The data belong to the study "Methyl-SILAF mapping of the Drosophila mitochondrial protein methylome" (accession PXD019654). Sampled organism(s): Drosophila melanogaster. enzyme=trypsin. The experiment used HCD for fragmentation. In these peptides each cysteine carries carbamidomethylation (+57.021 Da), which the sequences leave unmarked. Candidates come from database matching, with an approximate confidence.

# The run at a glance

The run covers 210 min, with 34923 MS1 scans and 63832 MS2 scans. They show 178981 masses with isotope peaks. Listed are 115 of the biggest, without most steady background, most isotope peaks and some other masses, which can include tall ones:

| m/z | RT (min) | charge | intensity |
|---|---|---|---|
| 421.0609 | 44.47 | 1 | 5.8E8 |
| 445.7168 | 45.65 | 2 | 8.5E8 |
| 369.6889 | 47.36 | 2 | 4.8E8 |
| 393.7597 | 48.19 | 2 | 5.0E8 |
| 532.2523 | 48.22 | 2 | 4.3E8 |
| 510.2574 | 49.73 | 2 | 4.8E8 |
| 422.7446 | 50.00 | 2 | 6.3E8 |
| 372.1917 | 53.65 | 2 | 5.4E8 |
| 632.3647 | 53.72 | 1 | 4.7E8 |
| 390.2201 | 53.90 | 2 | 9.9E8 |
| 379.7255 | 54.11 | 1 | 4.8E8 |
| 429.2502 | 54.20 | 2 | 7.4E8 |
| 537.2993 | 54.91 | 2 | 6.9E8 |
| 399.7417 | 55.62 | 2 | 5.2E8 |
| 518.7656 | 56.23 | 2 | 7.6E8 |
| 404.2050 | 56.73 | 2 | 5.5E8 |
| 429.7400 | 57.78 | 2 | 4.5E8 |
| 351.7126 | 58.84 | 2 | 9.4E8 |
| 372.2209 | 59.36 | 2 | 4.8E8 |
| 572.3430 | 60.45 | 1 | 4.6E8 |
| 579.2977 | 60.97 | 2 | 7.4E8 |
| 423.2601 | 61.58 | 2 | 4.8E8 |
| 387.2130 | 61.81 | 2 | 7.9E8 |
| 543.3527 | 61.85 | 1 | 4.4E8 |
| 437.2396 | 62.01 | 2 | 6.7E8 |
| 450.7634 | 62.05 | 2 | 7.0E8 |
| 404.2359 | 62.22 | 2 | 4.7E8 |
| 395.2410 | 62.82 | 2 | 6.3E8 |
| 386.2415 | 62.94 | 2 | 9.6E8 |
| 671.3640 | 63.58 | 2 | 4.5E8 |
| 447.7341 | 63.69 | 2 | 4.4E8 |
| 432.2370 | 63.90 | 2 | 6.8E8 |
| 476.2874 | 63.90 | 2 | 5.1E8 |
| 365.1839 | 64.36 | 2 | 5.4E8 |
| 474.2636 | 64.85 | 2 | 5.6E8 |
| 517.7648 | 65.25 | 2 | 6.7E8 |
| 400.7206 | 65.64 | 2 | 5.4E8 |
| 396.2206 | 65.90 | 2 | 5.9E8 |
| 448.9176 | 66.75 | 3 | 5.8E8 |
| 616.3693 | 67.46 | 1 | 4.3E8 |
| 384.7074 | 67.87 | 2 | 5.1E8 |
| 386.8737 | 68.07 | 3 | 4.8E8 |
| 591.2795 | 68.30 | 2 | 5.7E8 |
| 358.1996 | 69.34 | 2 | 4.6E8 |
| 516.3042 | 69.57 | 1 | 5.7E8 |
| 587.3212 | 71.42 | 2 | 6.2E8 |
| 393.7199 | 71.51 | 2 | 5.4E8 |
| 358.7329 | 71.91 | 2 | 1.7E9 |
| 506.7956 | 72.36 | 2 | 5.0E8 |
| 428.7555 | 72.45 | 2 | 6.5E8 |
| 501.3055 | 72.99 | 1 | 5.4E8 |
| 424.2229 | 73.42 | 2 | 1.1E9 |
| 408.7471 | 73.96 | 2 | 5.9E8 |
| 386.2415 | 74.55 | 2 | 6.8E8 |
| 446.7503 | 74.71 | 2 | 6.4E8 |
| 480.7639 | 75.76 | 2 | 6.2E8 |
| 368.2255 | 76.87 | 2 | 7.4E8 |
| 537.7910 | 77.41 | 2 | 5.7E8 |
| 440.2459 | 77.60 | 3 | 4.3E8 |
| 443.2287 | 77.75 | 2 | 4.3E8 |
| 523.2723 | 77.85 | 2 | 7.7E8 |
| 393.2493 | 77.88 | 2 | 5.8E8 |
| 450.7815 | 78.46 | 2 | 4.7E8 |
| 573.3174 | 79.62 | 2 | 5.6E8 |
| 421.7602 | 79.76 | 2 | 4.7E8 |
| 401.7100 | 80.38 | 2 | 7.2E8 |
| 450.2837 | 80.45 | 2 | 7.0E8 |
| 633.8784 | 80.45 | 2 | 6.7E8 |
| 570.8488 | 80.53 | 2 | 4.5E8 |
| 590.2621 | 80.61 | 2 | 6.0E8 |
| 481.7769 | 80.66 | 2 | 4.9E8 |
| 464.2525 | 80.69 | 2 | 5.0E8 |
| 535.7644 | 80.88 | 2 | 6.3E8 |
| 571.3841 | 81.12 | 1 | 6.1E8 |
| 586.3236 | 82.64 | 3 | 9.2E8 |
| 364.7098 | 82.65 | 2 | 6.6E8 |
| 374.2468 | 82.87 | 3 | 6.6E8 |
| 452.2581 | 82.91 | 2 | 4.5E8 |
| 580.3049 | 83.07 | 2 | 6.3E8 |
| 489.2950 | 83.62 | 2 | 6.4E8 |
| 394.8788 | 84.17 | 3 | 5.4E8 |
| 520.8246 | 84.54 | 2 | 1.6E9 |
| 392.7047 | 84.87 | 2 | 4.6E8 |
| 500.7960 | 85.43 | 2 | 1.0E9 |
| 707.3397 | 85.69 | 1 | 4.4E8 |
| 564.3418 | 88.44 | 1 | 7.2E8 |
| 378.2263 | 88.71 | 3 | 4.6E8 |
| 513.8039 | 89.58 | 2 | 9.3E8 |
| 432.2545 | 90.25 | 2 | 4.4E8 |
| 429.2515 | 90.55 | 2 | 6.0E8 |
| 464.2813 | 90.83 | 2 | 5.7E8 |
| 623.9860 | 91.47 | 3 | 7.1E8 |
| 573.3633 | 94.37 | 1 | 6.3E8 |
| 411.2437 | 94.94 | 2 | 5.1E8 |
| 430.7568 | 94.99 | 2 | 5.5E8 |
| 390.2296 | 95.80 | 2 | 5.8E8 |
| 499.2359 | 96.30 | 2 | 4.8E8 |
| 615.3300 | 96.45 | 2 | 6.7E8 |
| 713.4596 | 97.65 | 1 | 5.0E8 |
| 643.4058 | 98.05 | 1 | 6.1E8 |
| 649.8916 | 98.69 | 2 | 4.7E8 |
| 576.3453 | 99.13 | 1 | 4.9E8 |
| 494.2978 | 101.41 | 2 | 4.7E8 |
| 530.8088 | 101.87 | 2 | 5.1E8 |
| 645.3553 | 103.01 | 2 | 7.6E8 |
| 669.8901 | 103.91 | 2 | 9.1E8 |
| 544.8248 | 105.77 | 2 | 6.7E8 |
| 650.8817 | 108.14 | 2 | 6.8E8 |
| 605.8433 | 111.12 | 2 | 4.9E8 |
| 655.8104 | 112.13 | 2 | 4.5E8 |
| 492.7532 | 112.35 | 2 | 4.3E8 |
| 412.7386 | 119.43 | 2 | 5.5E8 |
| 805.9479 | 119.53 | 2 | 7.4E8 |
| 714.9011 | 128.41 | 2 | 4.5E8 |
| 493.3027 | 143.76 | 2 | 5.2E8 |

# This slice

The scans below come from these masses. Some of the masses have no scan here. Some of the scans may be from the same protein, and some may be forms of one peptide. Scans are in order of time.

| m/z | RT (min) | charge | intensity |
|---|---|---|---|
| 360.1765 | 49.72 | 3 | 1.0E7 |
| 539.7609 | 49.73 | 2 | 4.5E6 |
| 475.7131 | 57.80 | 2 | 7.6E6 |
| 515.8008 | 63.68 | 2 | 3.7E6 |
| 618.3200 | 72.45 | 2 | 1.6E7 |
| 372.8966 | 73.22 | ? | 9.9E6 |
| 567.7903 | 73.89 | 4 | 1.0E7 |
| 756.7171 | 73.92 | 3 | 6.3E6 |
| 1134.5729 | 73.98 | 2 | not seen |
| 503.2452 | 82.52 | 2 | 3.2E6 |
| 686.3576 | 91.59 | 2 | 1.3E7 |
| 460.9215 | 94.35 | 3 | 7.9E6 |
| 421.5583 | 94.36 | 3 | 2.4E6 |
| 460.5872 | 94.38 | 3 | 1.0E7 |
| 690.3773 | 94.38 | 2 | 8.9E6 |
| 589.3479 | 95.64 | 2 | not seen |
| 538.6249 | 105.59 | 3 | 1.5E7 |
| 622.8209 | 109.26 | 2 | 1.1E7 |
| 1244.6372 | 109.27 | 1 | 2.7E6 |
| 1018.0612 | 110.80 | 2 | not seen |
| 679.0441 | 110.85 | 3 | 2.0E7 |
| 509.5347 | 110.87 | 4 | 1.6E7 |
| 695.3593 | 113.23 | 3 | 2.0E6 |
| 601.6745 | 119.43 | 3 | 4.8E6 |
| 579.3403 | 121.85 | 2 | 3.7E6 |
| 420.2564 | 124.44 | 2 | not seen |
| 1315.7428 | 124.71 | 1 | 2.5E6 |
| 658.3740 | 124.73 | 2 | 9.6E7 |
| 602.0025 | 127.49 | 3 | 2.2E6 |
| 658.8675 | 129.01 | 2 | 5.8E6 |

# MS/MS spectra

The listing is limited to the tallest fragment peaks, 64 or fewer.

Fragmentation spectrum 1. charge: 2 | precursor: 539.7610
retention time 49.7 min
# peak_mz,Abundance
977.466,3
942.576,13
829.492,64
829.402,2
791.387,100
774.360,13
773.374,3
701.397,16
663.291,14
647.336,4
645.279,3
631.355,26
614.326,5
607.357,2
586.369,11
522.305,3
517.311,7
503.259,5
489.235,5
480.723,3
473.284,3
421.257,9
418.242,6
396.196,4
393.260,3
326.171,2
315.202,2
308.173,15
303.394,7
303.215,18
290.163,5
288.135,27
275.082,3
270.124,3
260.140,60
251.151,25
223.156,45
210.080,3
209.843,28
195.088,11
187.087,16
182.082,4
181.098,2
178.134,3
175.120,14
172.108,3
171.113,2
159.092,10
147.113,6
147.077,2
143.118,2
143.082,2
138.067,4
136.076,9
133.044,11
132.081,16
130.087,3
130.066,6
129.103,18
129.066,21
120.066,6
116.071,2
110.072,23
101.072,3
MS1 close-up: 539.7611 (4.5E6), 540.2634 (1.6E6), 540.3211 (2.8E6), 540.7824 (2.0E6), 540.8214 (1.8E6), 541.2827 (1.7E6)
Call: TWCNVDRK
Estimated confidence: almost certain, 99%
Identified fragments:
mz,ion
147.113,y1
303.215,y2
418.242,y3
517.311,y4
631.355,y5
791.387,y6
396.196,y6++
977.466,y7
489.235,y7++
288.135,b2
129.103,y1-H2O
130.087,y1-NH3
614.326,y5-NH3
773.374,y6-H2O
774.360,y6-NH3
480.723,y7-NH3++
270.124,b2-H2O
260.140,a2
133.044,imm C(cam)
159.092,imm W

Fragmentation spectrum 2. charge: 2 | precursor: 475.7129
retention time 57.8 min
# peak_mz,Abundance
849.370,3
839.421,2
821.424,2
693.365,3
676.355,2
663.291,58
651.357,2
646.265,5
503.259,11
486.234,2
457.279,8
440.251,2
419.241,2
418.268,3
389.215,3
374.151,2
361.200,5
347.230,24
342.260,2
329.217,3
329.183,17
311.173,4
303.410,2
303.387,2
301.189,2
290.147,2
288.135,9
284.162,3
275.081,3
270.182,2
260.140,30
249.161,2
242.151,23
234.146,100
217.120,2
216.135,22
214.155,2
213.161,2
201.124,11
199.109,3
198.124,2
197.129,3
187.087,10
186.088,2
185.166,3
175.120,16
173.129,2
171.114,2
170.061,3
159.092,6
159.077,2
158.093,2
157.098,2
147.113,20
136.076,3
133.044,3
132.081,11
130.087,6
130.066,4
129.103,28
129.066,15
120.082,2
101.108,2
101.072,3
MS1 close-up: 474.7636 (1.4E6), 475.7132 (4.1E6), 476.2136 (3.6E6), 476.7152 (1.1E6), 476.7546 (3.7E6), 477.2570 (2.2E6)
Against scan 1, this peptide measures about 128.10 Da lighter. Recurring here: scan 1's b2. Shifted by that mass: scan 1's y2 to 175.120 (y1 here), y3 to 290.147 (y2 here), y4 to 389.215 (y3 here), y5 to 503.259 (y4 here), y6 to 663.291 (y5 here).
Call: TWCNVDR
Estimated confidence: almost certain, 99%
Identified fragments:
mz,ion
175.120,y1
290.147,y2
389.215,y3
503.259,y4
663.291,y5
849.370,y6
288.135,b2
158.093,y1-NH3
486.234,y4-NH3
646.265,y5-NH3
260.140,a2
374.151,internal CNV
133.044,imm C(cam)
159.092,imm W

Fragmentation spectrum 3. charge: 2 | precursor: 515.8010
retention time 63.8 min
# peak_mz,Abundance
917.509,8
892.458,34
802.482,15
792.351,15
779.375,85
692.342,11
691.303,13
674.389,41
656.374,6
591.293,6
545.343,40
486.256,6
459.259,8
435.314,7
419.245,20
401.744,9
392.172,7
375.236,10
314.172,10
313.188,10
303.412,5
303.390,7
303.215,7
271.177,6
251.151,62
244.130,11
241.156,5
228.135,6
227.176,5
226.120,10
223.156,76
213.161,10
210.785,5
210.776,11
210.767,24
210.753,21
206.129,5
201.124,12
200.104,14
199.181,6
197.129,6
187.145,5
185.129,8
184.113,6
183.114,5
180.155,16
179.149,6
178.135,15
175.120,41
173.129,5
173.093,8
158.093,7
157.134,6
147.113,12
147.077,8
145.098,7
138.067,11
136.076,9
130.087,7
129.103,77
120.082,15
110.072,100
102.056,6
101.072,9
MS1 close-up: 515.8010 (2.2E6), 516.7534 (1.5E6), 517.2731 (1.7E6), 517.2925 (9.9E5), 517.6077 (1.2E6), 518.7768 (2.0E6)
Call: LDKEGISLR
Estimated confidence: almost certain, 99%
Identified fragments:
mz,ion
175.120,y1
375.236,y3
545.343,y5
674.389,y6
802.482,y7
401.744,y7++
917.509,y8
459.259,y8++
486.256,b4
158.093,y1-NH3
271.177,y2-NH3
201.124,a2
102.056,imm E

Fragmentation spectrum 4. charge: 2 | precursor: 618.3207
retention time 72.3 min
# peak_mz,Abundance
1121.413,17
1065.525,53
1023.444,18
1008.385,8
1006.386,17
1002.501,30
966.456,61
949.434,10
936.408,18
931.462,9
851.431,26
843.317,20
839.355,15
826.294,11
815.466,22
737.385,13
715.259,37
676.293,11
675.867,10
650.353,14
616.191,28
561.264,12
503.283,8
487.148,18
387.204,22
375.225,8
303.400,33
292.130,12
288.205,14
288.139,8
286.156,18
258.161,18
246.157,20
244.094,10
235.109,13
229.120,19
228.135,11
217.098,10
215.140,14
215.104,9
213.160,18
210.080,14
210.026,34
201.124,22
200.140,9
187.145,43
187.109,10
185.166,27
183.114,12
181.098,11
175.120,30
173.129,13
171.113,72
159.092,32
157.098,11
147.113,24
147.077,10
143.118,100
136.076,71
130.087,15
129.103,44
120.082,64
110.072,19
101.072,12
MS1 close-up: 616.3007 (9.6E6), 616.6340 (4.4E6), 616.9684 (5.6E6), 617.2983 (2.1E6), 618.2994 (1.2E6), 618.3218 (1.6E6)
Call: AVVDNSFQEVK
Estimated confidence: almost certain, 99%
Identified fragments:
mz,ion
147.113,y1
375.225,y3
503.283,y4
650.353,y5
737.385,y6
851.431,y7
966.456,y8
1065.525,y9
171.113,b2
129.103,y1-H2O
130.087,y1-NH3
949.434,y8-NH3
143.118,a2
101.072,imm Q
120.082,imm F

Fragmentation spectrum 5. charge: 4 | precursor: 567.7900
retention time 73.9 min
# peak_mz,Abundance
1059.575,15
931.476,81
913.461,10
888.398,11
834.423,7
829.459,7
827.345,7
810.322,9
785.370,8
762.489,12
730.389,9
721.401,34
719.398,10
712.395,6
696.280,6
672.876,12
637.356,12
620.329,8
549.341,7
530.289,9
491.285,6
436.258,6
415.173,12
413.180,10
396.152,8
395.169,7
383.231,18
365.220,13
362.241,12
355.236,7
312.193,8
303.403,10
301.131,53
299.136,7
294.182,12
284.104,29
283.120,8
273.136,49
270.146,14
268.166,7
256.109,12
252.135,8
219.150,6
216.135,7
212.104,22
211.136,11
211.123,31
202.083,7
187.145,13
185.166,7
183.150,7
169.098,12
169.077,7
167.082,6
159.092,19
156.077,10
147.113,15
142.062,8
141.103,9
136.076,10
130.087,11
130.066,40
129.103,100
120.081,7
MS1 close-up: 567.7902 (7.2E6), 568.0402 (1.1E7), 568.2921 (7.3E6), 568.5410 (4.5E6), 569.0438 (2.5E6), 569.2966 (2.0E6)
Call: NWNPNSNPATIKPDVEESKK
Estimated confidence: almost certain, 99%
Identified fragments:
mz,ion
147.113,y1
362.241,y3
491.285,y4
620.329,y5
719.398,y6
834.423,y7
931.476,y8
1059.575,y9
530.289,y9++
637.356,y11++
672.876,y12++
721.401,y13++
301.131,b2
415.173,b3
827.345,b7
129.103,y1-H2O
130.087,y1-NH3
913.461,y8-H2O
712.395,y13-H2O++
283.120,b2-H2O
284.104,b2-NH3
696.280,b6-NH3
810.322,b7-NH3
273.136,a2
141.103,internal PA-CO
169.098,internal PA
202.083,internal NS
212.104,internal NP
216.135,internal SK
252.135,internal PAT-H2O
270.146,internal PAT
299.136,internal PNS
383.231,internal PATI
413.180,internal NPNS
159.092,imm W

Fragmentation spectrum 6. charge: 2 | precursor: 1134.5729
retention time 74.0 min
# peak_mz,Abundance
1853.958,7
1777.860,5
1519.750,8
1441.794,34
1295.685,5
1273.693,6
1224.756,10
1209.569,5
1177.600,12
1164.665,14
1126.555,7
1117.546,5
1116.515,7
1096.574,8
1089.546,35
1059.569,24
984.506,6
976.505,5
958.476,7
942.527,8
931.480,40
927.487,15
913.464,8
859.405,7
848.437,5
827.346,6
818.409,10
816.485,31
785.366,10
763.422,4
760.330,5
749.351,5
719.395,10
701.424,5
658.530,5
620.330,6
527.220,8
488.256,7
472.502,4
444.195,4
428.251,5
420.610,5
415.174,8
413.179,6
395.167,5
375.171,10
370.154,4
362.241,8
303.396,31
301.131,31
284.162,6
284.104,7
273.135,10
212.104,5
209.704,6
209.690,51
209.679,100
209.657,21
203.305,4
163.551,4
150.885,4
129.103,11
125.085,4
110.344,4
Same neutral mass as scan 5, at another charge and at about the same time. The peaks in common include that scan's b2, b3, b7, y3, y5, y6, y8 and y9.
Call: NWNPNSNPATIKPDVEESKK
Estimated confidence: almost certain, 99%
Identified fragments:
mz,ion
362.241,y3
620.330,y5
719.395,y6
931.480,y8
1059.569,y9
1273.693,y11
1441.794,y13
1853.958,y17
927.487,y17++
984.506,y18++
301.131,b2
415.174,b3
827.346,b7
1209.569,b11
1777.860,b16
129.103,y1-H2O
913.464,y8-H2O
284.104,b2-NH3
273.135,a2
413.179,internal NPNS

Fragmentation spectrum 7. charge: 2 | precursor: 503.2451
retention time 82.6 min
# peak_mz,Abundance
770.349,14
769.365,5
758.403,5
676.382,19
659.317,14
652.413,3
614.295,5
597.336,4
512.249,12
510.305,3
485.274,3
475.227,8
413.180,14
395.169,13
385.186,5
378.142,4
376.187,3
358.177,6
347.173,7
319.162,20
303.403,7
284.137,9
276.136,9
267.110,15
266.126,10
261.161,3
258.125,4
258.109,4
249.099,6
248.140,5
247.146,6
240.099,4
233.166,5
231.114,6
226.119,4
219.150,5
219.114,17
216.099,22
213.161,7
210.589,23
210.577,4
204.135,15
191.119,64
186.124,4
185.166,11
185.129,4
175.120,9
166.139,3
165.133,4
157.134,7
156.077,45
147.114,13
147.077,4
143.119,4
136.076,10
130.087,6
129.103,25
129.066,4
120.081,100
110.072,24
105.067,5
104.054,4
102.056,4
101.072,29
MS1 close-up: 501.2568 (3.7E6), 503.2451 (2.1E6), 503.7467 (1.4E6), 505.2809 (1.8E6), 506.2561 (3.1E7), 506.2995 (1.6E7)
Call: AFQFVEQH
Estimated confidence: almost certain, 99%
Identified fragments:
mz,ion
156.077,y1
284.137,y2
413.180,y3
512.249,y4
659.317,y5
219.114,b2
347.173,b3
266.126,y2-H2O
267.110,y2-NH3
395.169,y3-H2O
769.365,y6-H2O
770.349,y6-NH3
385.186,y6-H2O++
191.119,a2
219.150,internal FV-CO
240.099,internal EQ-H2O
247.146,internal FV
248.140,internal FQ-CO
258.109,internal EQ
276.136,internal FQ
358.177,internal FVE-H2O
376.187,internal FVE
101.072,imm Q
102.056,imm E
110.072,imm H
120.081,imm F

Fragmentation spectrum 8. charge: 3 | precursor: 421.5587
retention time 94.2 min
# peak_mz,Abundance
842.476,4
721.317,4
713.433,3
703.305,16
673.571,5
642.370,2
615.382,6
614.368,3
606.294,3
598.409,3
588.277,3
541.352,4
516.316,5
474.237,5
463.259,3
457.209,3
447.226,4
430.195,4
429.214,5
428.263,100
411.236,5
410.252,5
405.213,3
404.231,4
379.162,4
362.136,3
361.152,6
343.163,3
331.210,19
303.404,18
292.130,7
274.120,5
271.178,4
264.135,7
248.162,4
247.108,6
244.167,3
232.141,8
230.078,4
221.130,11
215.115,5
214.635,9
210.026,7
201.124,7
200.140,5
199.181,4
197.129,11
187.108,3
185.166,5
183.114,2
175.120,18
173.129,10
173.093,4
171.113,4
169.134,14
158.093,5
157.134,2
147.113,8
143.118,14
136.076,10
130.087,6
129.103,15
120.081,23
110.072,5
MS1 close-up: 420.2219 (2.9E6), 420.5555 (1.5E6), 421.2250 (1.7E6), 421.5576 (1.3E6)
Call: QYSINDLPVGR with an M+1 precursor
Estimated confidence: almost certain, 99%
Identified fragments:
mz,ion
175.120,y1
232.141,y2
331.210,y3
428.263,y4
214.635,y4++
541.352,y5
271.178,y5++
292.130,b2
379.162,b3
606.294,b5
721.317,b6
158.093,y1-NH3
215.115,y2-NH3
410.252,y4-H2O
411.236,y4-NH3
274.120,b2-H2O
361.152,b3-H2O
362.136,b3-NH3
474.237,b4-H2O
588.277,b5-H2O
703.305,b6-H2O
264.135,a2
169.134,internal PV-CO
173.129,internal SI-CO
183.114,internal SI-H2O
197.129,internal PV
201.124,internal SI
230.078,internal ND
343.163,internal IND
430.195,internal SIND
136.076,imm Y

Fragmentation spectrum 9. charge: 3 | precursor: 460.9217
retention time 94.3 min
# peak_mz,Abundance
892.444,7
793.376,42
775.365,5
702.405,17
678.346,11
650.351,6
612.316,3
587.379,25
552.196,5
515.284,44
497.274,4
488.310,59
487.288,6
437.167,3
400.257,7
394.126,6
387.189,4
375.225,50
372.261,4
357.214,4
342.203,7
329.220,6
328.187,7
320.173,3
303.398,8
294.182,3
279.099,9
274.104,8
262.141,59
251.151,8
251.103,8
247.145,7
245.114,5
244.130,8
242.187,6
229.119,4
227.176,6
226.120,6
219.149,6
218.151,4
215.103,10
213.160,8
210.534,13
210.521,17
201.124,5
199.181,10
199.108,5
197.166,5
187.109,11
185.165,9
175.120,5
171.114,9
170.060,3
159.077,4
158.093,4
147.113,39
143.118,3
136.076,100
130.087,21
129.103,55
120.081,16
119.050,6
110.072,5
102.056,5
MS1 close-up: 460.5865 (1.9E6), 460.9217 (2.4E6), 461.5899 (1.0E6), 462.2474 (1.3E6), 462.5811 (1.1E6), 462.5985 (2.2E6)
Call: KISADYDVLLDK with an M+1 precursor
Estimated confidence: almost certain, 99%
Identified fragments:
mz,ion
147.113,y1
262.141,y2
375.225,y3
488.310,y4
587.379,y5
702.405,y6
242.187,b2
329.220,b3
400.257,b4
515.284,b5
678.346,b6
793.376,b7
892.444,b8
129.103,y1-H2O
130.087,y1-NH3
244.130,y2-H2O
245.114,y2-NH3
357.214,y3-H2O
497.274,b5-H2O
775.365,b7-H2O
372.261,a4
487.288,a5
650.351,a6
159.077,internal SA
185.165,internal VL-CO
187.109,internal DV-CO
199.181,internal LL-CO
201.124,internal IS
213.160,internal VL
215.103,internal DV
227.176,internal LL
229.119,internal LD
251.103,internal DY-CO
274.104,internal SAD
279.099,internal DY
328.187,internal DVL
342.203,internal LLD
387.189,internal ISAD
394.126,internal DYD
437.167,internal SADY
136.076,imm Y

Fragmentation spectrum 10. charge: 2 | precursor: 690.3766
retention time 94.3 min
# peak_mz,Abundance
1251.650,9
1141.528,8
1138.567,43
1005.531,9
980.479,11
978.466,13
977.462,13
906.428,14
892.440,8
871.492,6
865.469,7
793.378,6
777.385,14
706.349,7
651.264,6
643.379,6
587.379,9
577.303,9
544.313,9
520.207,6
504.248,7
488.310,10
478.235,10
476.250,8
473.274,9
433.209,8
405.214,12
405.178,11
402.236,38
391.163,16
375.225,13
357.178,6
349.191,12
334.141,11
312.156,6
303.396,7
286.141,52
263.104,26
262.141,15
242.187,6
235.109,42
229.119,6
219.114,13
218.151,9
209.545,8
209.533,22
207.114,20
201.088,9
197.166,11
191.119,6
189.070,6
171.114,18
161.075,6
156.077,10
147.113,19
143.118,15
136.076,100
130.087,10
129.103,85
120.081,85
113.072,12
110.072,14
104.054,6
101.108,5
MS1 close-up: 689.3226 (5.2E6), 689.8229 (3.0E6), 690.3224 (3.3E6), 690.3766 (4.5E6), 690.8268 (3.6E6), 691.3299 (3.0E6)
Call: KISADYDVLLDK
Estimated confidence: almost certain, 99%
Identified fragments:
mz,ion
147.113,y1
262.141,y2
375.225,y3
488.310,y4
587.379,y5
865.469,y7
1138.567,y10
1251.650,y11
242.187,b2
793.378,b7
892.440,b8
1005.531,b9
129.103,y1-H2O
130.087,y1-NH3
101.108,a1
136.076,imm Y

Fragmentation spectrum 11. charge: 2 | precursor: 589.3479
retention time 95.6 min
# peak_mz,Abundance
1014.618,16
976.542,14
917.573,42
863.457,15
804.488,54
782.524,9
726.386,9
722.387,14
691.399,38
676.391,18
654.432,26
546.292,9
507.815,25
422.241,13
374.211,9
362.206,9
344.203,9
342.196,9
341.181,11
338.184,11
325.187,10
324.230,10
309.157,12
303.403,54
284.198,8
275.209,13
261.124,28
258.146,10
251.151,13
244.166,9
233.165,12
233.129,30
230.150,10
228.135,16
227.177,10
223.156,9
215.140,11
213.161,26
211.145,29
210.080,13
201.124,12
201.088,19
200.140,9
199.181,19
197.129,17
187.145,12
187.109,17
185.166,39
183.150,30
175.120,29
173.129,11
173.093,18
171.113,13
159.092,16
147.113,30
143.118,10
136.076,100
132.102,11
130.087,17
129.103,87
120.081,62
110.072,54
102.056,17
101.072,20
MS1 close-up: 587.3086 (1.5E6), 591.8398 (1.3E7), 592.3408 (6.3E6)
Call: YPLLSDLTKK
Estimated confidence: almost certain, 99%
Identified fragments:
mz,ion
147.113,y1
275.209,y2
691.399,y6
804.488,y7
917.573,y8
1014.618,y9
507.815,y9++
261.124,b2
374.211,b3
129.103,y1-H2O
130.087,y1-NH3
233.129,a2
324.230,internal PLL
136.076,imm Y

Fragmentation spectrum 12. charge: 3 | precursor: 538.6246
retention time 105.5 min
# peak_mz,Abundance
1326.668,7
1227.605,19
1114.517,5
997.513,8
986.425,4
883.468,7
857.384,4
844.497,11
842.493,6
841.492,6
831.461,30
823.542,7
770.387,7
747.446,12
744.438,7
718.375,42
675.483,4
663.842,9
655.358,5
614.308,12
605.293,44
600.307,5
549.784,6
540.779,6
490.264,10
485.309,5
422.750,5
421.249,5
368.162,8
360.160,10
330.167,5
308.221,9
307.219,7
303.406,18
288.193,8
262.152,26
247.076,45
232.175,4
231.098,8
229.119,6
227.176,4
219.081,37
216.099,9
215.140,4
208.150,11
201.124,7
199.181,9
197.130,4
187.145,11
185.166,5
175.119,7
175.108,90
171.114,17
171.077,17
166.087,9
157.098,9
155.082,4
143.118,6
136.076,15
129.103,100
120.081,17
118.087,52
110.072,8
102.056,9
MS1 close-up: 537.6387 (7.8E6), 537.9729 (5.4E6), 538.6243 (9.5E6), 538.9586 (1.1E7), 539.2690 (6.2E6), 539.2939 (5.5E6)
Call: IKEFHDINTEVLGV
Estimated confidence: almost certain, 98%
Identified fragments:
mz,ion
118.087,y1
175.108,y2
288.193,y3
655.358,b5
770.387,b6
883.468,b7
997.513,b8
549.784,b9++
1227.605,b10
614.308,b10++
1326.668,b11
663.842,b11++
157.098,y2-H2O
540.779,b9-H2O++
330.167,internal TEV
102.056,imm E
110.072,imm H
120.081,imm F

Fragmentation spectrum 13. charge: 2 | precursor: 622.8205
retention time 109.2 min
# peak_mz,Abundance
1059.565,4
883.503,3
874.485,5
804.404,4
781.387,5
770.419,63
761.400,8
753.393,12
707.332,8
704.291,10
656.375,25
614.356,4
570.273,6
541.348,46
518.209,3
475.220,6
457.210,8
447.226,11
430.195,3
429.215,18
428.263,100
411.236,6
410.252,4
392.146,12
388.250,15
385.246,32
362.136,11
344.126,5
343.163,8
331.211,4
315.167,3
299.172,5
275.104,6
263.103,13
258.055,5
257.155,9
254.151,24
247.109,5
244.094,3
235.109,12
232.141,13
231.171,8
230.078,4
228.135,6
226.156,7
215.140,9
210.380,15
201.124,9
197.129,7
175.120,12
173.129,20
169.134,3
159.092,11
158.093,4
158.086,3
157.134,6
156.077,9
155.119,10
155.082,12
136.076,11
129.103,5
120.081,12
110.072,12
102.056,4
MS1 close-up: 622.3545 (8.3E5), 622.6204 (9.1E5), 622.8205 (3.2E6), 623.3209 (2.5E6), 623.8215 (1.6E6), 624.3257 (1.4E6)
Call: [Gln->pyro-Glu]-QYSINDLPVGR
Estimated confidence: almost certain, 99%
Identified fragments:
mz,ion
175.120,y1
232.141,y2
331.211,y3
428.263,y4
541.348,y5
656.375,y6
770.419,y7
883.503,y8
275.104,b2
362.136,b3
475.220,b4
704.291,b6
158.093,y1-NH3
410.252,y4-H2O
411.236,y4-NH3
753.393,y7-NH3
344.126,b3-H2O
457.210,b4-H2O
247.109,a2
447.226,a4
169.134,internal PV-CO
173.129,internal SI-CO
197.129,internal PV
201.124,internal SI
228.135,internal IN
230.078,internal ND
254.151,internal PVG
315.167,internal SIN
343.163,internal IND
430.195,internal SIND
136.076,imm Y

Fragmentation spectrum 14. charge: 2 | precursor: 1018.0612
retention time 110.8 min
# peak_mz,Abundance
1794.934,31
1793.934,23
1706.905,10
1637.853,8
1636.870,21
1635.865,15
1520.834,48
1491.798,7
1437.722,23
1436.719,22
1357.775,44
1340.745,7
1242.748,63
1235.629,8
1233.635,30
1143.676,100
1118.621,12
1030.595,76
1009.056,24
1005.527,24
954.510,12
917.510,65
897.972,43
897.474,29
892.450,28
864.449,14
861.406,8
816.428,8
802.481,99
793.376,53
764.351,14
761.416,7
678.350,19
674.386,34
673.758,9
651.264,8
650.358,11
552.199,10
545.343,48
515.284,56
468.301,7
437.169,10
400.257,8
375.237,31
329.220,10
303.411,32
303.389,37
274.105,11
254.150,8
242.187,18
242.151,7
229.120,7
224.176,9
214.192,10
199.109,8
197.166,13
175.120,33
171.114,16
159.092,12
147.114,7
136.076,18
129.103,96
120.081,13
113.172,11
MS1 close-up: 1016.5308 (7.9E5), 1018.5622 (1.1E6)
Against scan 10, the neutral mass is about 655.37 Da heavier. Shared peaks include scan 10's b2, b7, b8 and b9. Shifted by that mass: scan 10's y1 to 802.481 (y7 here), y2 to 917.510 (y8 here), y3 to 1030.595 (y9 here), y4 to 1143.676 (y10 here), y5 to 1242.748 (y11 here).
Call: KISADYDVLLDKEGISLR
Estimated confidence: almost certain, 99%
Identified fragments:
mz,ion
175.120,y1
375.237,y3
545.343,y5
674.386,y6
802.481,y7
917.510,y8
1030.595,y9
1143.676,y10
1242.748,y11
1357.775,y12
1520.834,y13
1635.865,y14
1706.905,y15
1793.934,y16
897.474,y16++
242.187,b2
329.220,b3
400.257,b4
515.284,b5
678.350,b6
793.376,b7
892.450,b8
1005.527,b9
1118.621,b10
1233.635,b11
1340.745,y12-NH3
224.176,b2-H2O
214.192,a2
650.358,a6
864.449,a8
1009.056,prec-H2O++
171.114,internal GI
229.120,internal LD
274.105,internal SAD
437.169,internal SADY
136.076,imm Y
897.972,y16++ isotope
1636.870,y14 isotope
1794.934,y16 isotope

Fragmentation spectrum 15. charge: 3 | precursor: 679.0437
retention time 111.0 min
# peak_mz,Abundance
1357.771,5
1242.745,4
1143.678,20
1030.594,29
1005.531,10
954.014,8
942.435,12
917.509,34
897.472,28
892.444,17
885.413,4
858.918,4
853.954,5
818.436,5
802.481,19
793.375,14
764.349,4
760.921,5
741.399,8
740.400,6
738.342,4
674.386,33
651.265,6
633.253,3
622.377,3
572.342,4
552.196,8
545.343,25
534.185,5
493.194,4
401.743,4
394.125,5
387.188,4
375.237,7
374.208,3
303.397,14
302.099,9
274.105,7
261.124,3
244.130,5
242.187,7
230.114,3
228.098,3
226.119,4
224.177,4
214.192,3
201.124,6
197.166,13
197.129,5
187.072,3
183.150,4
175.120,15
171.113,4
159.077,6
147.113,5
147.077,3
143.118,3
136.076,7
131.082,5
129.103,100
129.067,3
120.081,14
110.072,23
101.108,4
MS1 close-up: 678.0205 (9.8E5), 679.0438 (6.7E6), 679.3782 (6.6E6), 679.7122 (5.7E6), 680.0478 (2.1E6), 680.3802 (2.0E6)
Same neutral mass as scan 14, at another charge and at about the same time. Shared peaks include that scan's y6, y7, y8, y9, y10, y11, y12 and y16++.
Call: KISADYDVLLDKEGISLR
Estimated confidence: almost certain, 99%
Identified fragments:
mz,ion
175.120,y1
375.237,y3
545.343,y5
674.386,y6
802.481,y7
401.743,y7++
917.509,y8
1030.594,y9
1143.678,y10
572.342,y10++
1242.745,y11
1357.771,y12
760.921,y13++
818.436,y14++
853.954,y15++
897.472,y16++
954.014,y17++
242.187,b2
793.375,b7
892.444,b8
1005.531,b9
224.177,b2-H2O
101.108,a1
214.192,a2
131.082,internal SA-CO
143.118,internal GI-CO
159.077,internal SA
171.113,internal GI
187.072,internal AD
201.124,internal IS
244.130,internal DK
274.105,internal SAD
387.188,internal ISAD
394.125,internal DYD
493.194,internal DYDV
136.076,imm Y

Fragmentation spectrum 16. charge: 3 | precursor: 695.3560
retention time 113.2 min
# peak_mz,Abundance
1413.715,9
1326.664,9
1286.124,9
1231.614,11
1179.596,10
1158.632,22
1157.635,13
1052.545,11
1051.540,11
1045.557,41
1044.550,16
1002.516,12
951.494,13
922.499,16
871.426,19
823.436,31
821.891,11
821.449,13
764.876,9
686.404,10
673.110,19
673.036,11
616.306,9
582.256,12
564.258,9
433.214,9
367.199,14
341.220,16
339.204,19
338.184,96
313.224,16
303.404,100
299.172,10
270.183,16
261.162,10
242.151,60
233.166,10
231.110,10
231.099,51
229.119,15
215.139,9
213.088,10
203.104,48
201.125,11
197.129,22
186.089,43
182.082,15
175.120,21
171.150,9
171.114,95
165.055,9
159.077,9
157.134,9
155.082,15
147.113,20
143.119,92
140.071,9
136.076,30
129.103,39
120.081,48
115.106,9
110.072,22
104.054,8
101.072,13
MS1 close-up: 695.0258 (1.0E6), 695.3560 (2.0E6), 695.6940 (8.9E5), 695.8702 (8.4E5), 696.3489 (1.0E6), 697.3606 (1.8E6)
Call: GLAVVDNSFQEVKLEDYR with an M+2 precursor
Estimated confidence: highly likely, 85%
Identified fragments:
mz,ion
175.120,y1
338.184,y2
582.256,y4
823.436,y6
922.499,y7
1051.540,y8
1179.596,y9
1326.664,y10
1413.715,y11
821.891,y13++
871.426,y14++
171.114,b2
242.151,b3
341.220,b4
143.119,a2
313.224,a4
201.125,internal EV-CO
229.119,internal EV
270.183,internal AVV
101.072,imm Q
120.081,imm F
136.076,imm Y
1052.545,y8 isotope

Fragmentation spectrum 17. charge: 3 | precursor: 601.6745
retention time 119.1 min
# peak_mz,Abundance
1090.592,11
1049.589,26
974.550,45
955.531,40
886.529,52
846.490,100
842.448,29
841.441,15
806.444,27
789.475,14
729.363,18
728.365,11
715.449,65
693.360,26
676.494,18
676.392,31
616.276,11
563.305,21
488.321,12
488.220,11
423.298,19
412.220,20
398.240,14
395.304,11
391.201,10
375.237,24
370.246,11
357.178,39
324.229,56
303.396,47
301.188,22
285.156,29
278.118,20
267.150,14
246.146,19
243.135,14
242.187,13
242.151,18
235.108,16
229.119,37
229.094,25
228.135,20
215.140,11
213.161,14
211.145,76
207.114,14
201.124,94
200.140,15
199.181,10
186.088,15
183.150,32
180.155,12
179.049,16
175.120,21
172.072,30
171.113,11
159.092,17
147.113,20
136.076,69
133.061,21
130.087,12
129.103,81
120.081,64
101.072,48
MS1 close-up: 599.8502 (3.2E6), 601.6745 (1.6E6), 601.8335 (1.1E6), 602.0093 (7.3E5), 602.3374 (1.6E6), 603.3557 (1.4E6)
Call: NGGVGQLKYPLLSDLTK
Estimated confidence: almost certain, 99%
Identified fragments:
mz,ion
147.113,y1
563.305,y5
676.392,y6
789.475,y7
886.529,y8
1049.589,y9
172.072,b2
229.094,b3
129.103,y1-H2O
130.087,y1-NH3
101.072,imm Q
136.076,imm Y

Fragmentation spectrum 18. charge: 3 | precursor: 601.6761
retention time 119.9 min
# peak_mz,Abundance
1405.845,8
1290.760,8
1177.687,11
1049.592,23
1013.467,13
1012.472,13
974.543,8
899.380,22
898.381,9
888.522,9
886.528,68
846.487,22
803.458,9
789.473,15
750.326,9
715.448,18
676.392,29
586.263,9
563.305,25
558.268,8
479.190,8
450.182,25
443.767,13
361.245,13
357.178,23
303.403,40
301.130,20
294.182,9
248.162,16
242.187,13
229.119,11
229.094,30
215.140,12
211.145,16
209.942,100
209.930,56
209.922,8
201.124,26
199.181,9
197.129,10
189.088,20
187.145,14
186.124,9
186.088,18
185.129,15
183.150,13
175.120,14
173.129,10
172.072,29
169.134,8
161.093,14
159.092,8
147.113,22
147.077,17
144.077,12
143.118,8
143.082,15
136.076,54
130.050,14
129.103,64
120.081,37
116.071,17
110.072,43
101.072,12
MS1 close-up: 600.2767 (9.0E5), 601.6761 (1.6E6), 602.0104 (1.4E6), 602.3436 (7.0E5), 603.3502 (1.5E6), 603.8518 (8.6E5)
The same precursor as scan 17. The peaks in common include scan 17's b2, b3, y1, y5, y6, y7, y8 and y9.
Call: NGGVGQLKYPLLSDLTK
Estimated confidence: almost certain, 99%
Identified fragments:
mz,ion
147.113,y1
248.162,y2
361.245,y3
563.305,y5
676.392,y6
789.473,y7
886.528,y8
443.767,y8++
1049.592,y9
1177.687,y10
1290.760,y11
172.072,b2
229.094,b3
129.103,y1-H2O
116.071,y2-NH3++
144.077,a2
101.072,imm Q
136.076,imm Y

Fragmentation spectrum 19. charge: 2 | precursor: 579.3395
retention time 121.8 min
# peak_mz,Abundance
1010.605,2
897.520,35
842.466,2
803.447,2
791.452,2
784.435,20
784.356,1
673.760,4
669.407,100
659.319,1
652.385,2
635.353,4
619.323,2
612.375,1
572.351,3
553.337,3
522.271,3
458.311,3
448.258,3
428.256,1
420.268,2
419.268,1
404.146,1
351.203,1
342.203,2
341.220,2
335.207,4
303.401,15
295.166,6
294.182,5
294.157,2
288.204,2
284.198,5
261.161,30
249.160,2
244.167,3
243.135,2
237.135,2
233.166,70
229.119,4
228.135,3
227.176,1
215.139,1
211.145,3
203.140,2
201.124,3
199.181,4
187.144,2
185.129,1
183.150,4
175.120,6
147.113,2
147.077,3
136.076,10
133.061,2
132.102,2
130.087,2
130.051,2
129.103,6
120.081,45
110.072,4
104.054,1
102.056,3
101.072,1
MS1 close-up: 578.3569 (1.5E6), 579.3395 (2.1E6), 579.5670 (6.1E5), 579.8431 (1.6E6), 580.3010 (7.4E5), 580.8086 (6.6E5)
Call: FIIDPNGILR
Estimated confidence: almost certain, 99%
Identified fragments:
mz,ion
175.120,y1
288.204,y2
458.311,y4
572.351,y5
669.407,y6
335.207,y6++
784.435,y7
897.520,y8
1010.605,y9
261.161,b2
652.385,y6-NH3
233.166,a2
199.181,internal II-CO
201.124,internal ID-CO
227.176,internal II
229.119,internal ID
284.198,internal GIL
342.203,internal IID
120.081,imm F

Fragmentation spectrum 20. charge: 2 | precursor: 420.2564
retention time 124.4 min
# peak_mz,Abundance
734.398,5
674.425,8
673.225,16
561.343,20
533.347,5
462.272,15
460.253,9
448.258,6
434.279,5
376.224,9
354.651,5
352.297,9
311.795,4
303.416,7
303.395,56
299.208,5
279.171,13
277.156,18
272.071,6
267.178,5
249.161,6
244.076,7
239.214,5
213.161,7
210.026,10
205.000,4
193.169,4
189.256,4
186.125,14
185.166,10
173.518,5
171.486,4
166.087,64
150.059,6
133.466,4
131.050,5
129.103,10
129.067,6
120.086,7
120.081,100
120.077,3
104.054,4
Call: GKYLVLF
Estimated confidence: highly likely, 90%
Identified fragments:
mz,ion
166.087,y1
279.171,y2
186.125,b2
462.272,b4
561.343,b5
674.425,b6
434.279,a4
533.347,a5
185.166,internal LV-CO
213.161,internal LV
249.161,internal YL-CO
277.156,internal YL
376.224,internal YLV
120.081,imm F

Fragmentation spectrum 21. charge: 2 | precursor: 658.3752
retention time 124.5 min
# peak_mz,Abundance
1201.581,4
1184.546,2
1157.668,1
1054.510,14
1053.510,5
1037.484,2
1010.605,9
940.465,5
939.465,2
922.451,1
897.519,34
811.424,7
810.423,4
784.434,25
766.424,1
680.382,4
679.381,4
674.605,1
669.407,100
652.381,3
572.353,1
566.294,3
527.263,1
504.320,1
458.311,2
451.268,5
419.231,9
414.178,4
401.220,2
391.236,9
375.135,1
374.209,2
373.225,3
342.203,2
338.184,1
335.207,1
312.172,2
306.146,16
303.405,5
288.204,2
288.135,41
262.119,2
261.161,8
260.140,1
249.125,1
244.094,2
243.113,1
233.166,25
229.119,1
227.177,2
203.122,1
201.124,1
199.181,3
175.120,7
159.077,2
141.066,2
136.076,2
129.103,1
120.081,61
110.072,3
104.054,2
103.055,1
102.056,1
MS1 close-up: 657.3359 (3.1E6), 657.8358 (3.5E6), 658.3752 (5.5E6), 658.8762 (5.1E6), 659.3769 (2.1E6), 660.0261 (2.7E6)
Relative to scan 19, the neutral mass is about 158.07 Da heavier. Shared peaks include scan 19's y2, y4, y5, y6, y6++, y7, y8 and y9. Shifted by that mass: scan 19's b2 to 419.231 (b4 here).
Call: GTFIIDPNGILR
Estimated confidence: almost certain, 99%
Identified fragments:
mz,ion
175.120,y1
288.204,y2
458.311,y4
572.353,y5
669.407,y6
335.207,y6++
784.434,y7
897.519,y8
1010.605,y9
1157.668,y10
159.077,b2
306.146,b3
419.231,b4
652.381,y6-NH3
766.424,y7-H2O
141.066,b2-H2O
288.135,b3-H2O
401.220,b4-H2O
391.236,a4
199.181,internal II-CO
201.124,internal ID-CO
227.177,internal II
229.119,internal ID
249.125,internal TF
342.203,internal IID
120.081,imm F
Looks chimeric with: IFNEMLDLYR (2+, m/z 657.34): b2 261.161, y2 338.184, y3 451.268, y4 566.294, y5 679.381, y6 810.423, y7 939.465, y8 1053.510

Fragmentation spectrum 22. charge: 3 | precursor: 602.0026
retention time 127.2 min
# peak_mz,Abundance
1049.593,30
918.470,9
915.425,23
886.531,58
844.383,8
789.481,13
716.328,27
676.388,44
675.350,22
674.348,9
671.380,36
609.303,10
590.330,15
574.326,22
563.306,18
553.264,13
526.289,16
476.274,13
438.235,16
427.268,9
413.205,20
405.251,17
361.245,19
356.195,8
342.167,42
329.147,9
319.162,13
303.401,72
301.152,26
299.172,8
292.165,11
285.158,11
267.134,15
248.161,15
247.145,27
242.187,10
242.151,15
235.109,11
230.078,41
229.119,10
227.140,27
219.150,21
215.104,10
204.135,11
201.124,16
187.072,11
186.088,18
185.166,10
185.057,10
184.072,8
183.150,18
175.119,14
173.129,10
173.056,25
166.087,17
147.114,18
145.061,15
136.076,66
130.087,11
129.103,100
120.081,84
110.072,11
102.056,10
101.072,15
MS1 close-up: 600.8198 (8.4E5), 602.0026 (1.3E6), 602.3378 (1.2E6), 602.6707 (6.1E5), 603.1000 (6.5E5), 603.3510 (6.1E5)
Compared with scan 18, this peptide measures about 0.98 Da heavier. The peaks in common include scan 18's y1, y2, y3, y5, y6, y7, y8 and y9. Moved by the same mass: that scan's b2 to 173.056, b3 to 230.078.
Call: N[Deamidated]GGVGQLKYPLLSDLTK
Estimated confidence: almost certain, 98%
Identified fragments:
mz,ion
147.114,y1
248.161,y2
361.245,y3
476.274,y4
563.306,y5
676.388,y6
789.481,y7
886.531,y8
1049.593,y9
173.056,b2
230.078,b3
329.147,b4
918.470,b9
129.103,y1-H2O
130.087,y1-NH3
609.303,b7-H2O
145.061,a2
301.152,a4
285.158,internal VGQ
299.172,internal GQL
405.251,internal LKY
427.268,internal GQLK
526.289,internal PLLSD
101.072,imm Q
136.076,imm Y

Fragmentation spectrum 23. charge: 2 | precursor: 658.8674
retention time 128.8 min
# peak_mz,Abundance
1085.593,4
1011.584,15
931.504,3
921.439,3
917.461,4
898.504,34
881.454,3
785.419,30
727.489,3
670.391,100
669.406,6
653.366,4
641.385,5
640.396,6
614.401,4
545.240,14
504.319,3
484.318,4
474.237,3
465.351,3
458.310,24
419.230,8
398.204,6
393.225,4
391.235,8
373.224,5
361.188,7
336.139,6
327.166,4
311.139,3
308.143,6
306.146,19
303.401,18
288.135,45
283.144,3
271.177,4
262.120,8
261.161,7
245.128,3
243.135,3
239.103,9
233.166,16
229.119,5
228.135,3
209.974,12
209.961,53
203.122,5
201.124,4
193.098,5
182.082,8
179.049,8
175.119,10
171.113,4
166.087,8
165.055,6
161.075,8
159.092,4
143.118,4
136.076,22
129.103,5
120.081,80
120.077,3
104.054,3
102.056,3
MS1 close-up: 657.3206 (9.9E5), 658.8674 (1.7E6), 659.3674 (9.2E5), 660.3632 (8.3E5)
Compared with scan 21, this peptide measures about 0.98 Da heavier. The peaks in common include that scan's b3, b4, y1 and y4. Shifted by that mass: that scan's y6 to 670.391, y7 to 785.419, y8 to 898.504, y9 to 1011.584.
Call: GTFIIDPN[Deamidated]GILR
Estimated confidence: almost certain, 98%
Identified fragments:
mz,ion
175.119,y1
458.310,y4
670.391,y6
785.419,y7
898.504,y8
1011.584,y9
306.146,b3
419.230,b4
271.177,y2-NH3
653.366,y6-NH3
288.135,b3-H2O
391.235,a4
143.118,internal GI-CO
171.113,internal GI
201.124,internal ID-CO
229.119,internal ID
233.166,internal FI-CO
261.161,internal FI
120.081,imm F

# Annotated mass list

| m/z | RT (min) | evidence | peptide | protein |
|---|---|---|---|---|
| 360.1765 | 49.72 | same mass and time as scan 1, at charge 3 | TWCNVDRK | Prx3 |
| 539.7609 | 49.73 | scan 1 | TWCNVDRK | Prx3 |
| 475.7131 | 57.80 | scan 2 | TWCNVDR | Prx3 |
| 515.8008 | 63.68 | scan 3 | LDKEGISLR | Prx3 |
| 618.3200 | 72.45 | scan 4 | AVVDNSFQEVK | Prx3 |
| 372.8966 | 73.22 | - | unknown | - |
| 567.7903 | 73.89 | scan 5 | NWNPNSNPATIKPDVEESKK | Prx3 |
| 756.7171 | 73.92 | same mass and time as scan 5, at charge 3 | NWNPNSNPATIKPDVEESKK | Prx3 |
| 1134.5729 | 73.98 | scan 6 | NWNPNSNPATIKPDVEESKK | Prx3 |
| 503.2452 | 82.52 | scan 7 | AFQFVEQH | Prx3 |
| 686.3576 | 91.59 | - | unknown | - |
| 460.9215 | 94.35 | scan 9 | KISADYDVLLDK with an M+1 precursor | Prx3 |
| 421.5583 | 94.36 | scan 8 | QYSINDLPVGR with an M+1 precursor | Prx3 |
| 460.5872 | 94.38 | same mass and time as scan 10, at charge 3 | KISADYDVLLDK | Prx3 |
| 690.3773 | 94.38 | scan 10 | KISADYDVLLDK | Prx3 |
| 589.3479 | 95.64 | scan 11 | YPLLSDLTKK | Prx3 |
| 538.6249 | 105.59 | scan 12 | IKEFHDINTEVLGV | Prx3 |
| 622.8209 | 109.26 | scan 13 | [Gln->pyro-Glu]-QYSINDLPVGR | Prx3 |
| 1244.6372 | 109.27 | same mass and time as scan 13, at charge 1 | [Gln->pyro-Glu]-QYSINDLPVGR | Prx3 |
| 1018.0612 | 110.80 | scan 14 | KISADYDVLLDKEGISLR | Prx3 |
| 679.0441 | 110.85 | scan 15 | KISADYDVLLDKEGISLR | Prx3 |
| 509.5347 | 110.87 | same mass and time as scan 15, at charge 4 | KISADYDVLLDKEGISLR | Prx3 |
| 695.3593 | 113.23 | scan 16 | GLAVVDNSFQEVKLEDYR with an M+2 precursor | Prx3 |
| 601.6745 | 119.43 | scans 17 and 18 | NGGVGQLKYPLLSDLTK | Prx3 |
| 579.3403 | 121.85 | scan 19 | FIIDPNGILR | Prx3 |
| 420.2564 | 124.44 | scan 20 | GKYLVLF | Prx3 (or a close relative) |
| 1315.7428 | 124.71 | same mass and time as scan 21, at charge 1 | GTFIIDPNGILR | Prx3 |
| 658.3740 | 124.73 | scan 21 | GTFIIDPNGILR | Prx3 |
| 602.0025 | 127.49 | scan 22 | N[Deamidated]GGVGQLKYPLLSDLTK | Prx3 |
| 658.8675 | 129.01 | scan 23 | GTFIIDPN[Deamidated]GILR | Prx3 |

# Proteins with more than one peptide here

- Scans 1, 2, 3, 4, 5, 6, 7, 8, 9, 10, 11, 12, 13, 14, 15, 16, 17, 18, 19, 20, 21, 22 and 23: 16 peptides of Thioredoxin-dependent peroxide reductase, mitochondrial (Prx3, Q9VEJ0). These scans cover residues 51-75, 96-109, 119-184, 195-202 and 209-228 of its 234 residues. 1 of the peptides could also come from a close relative.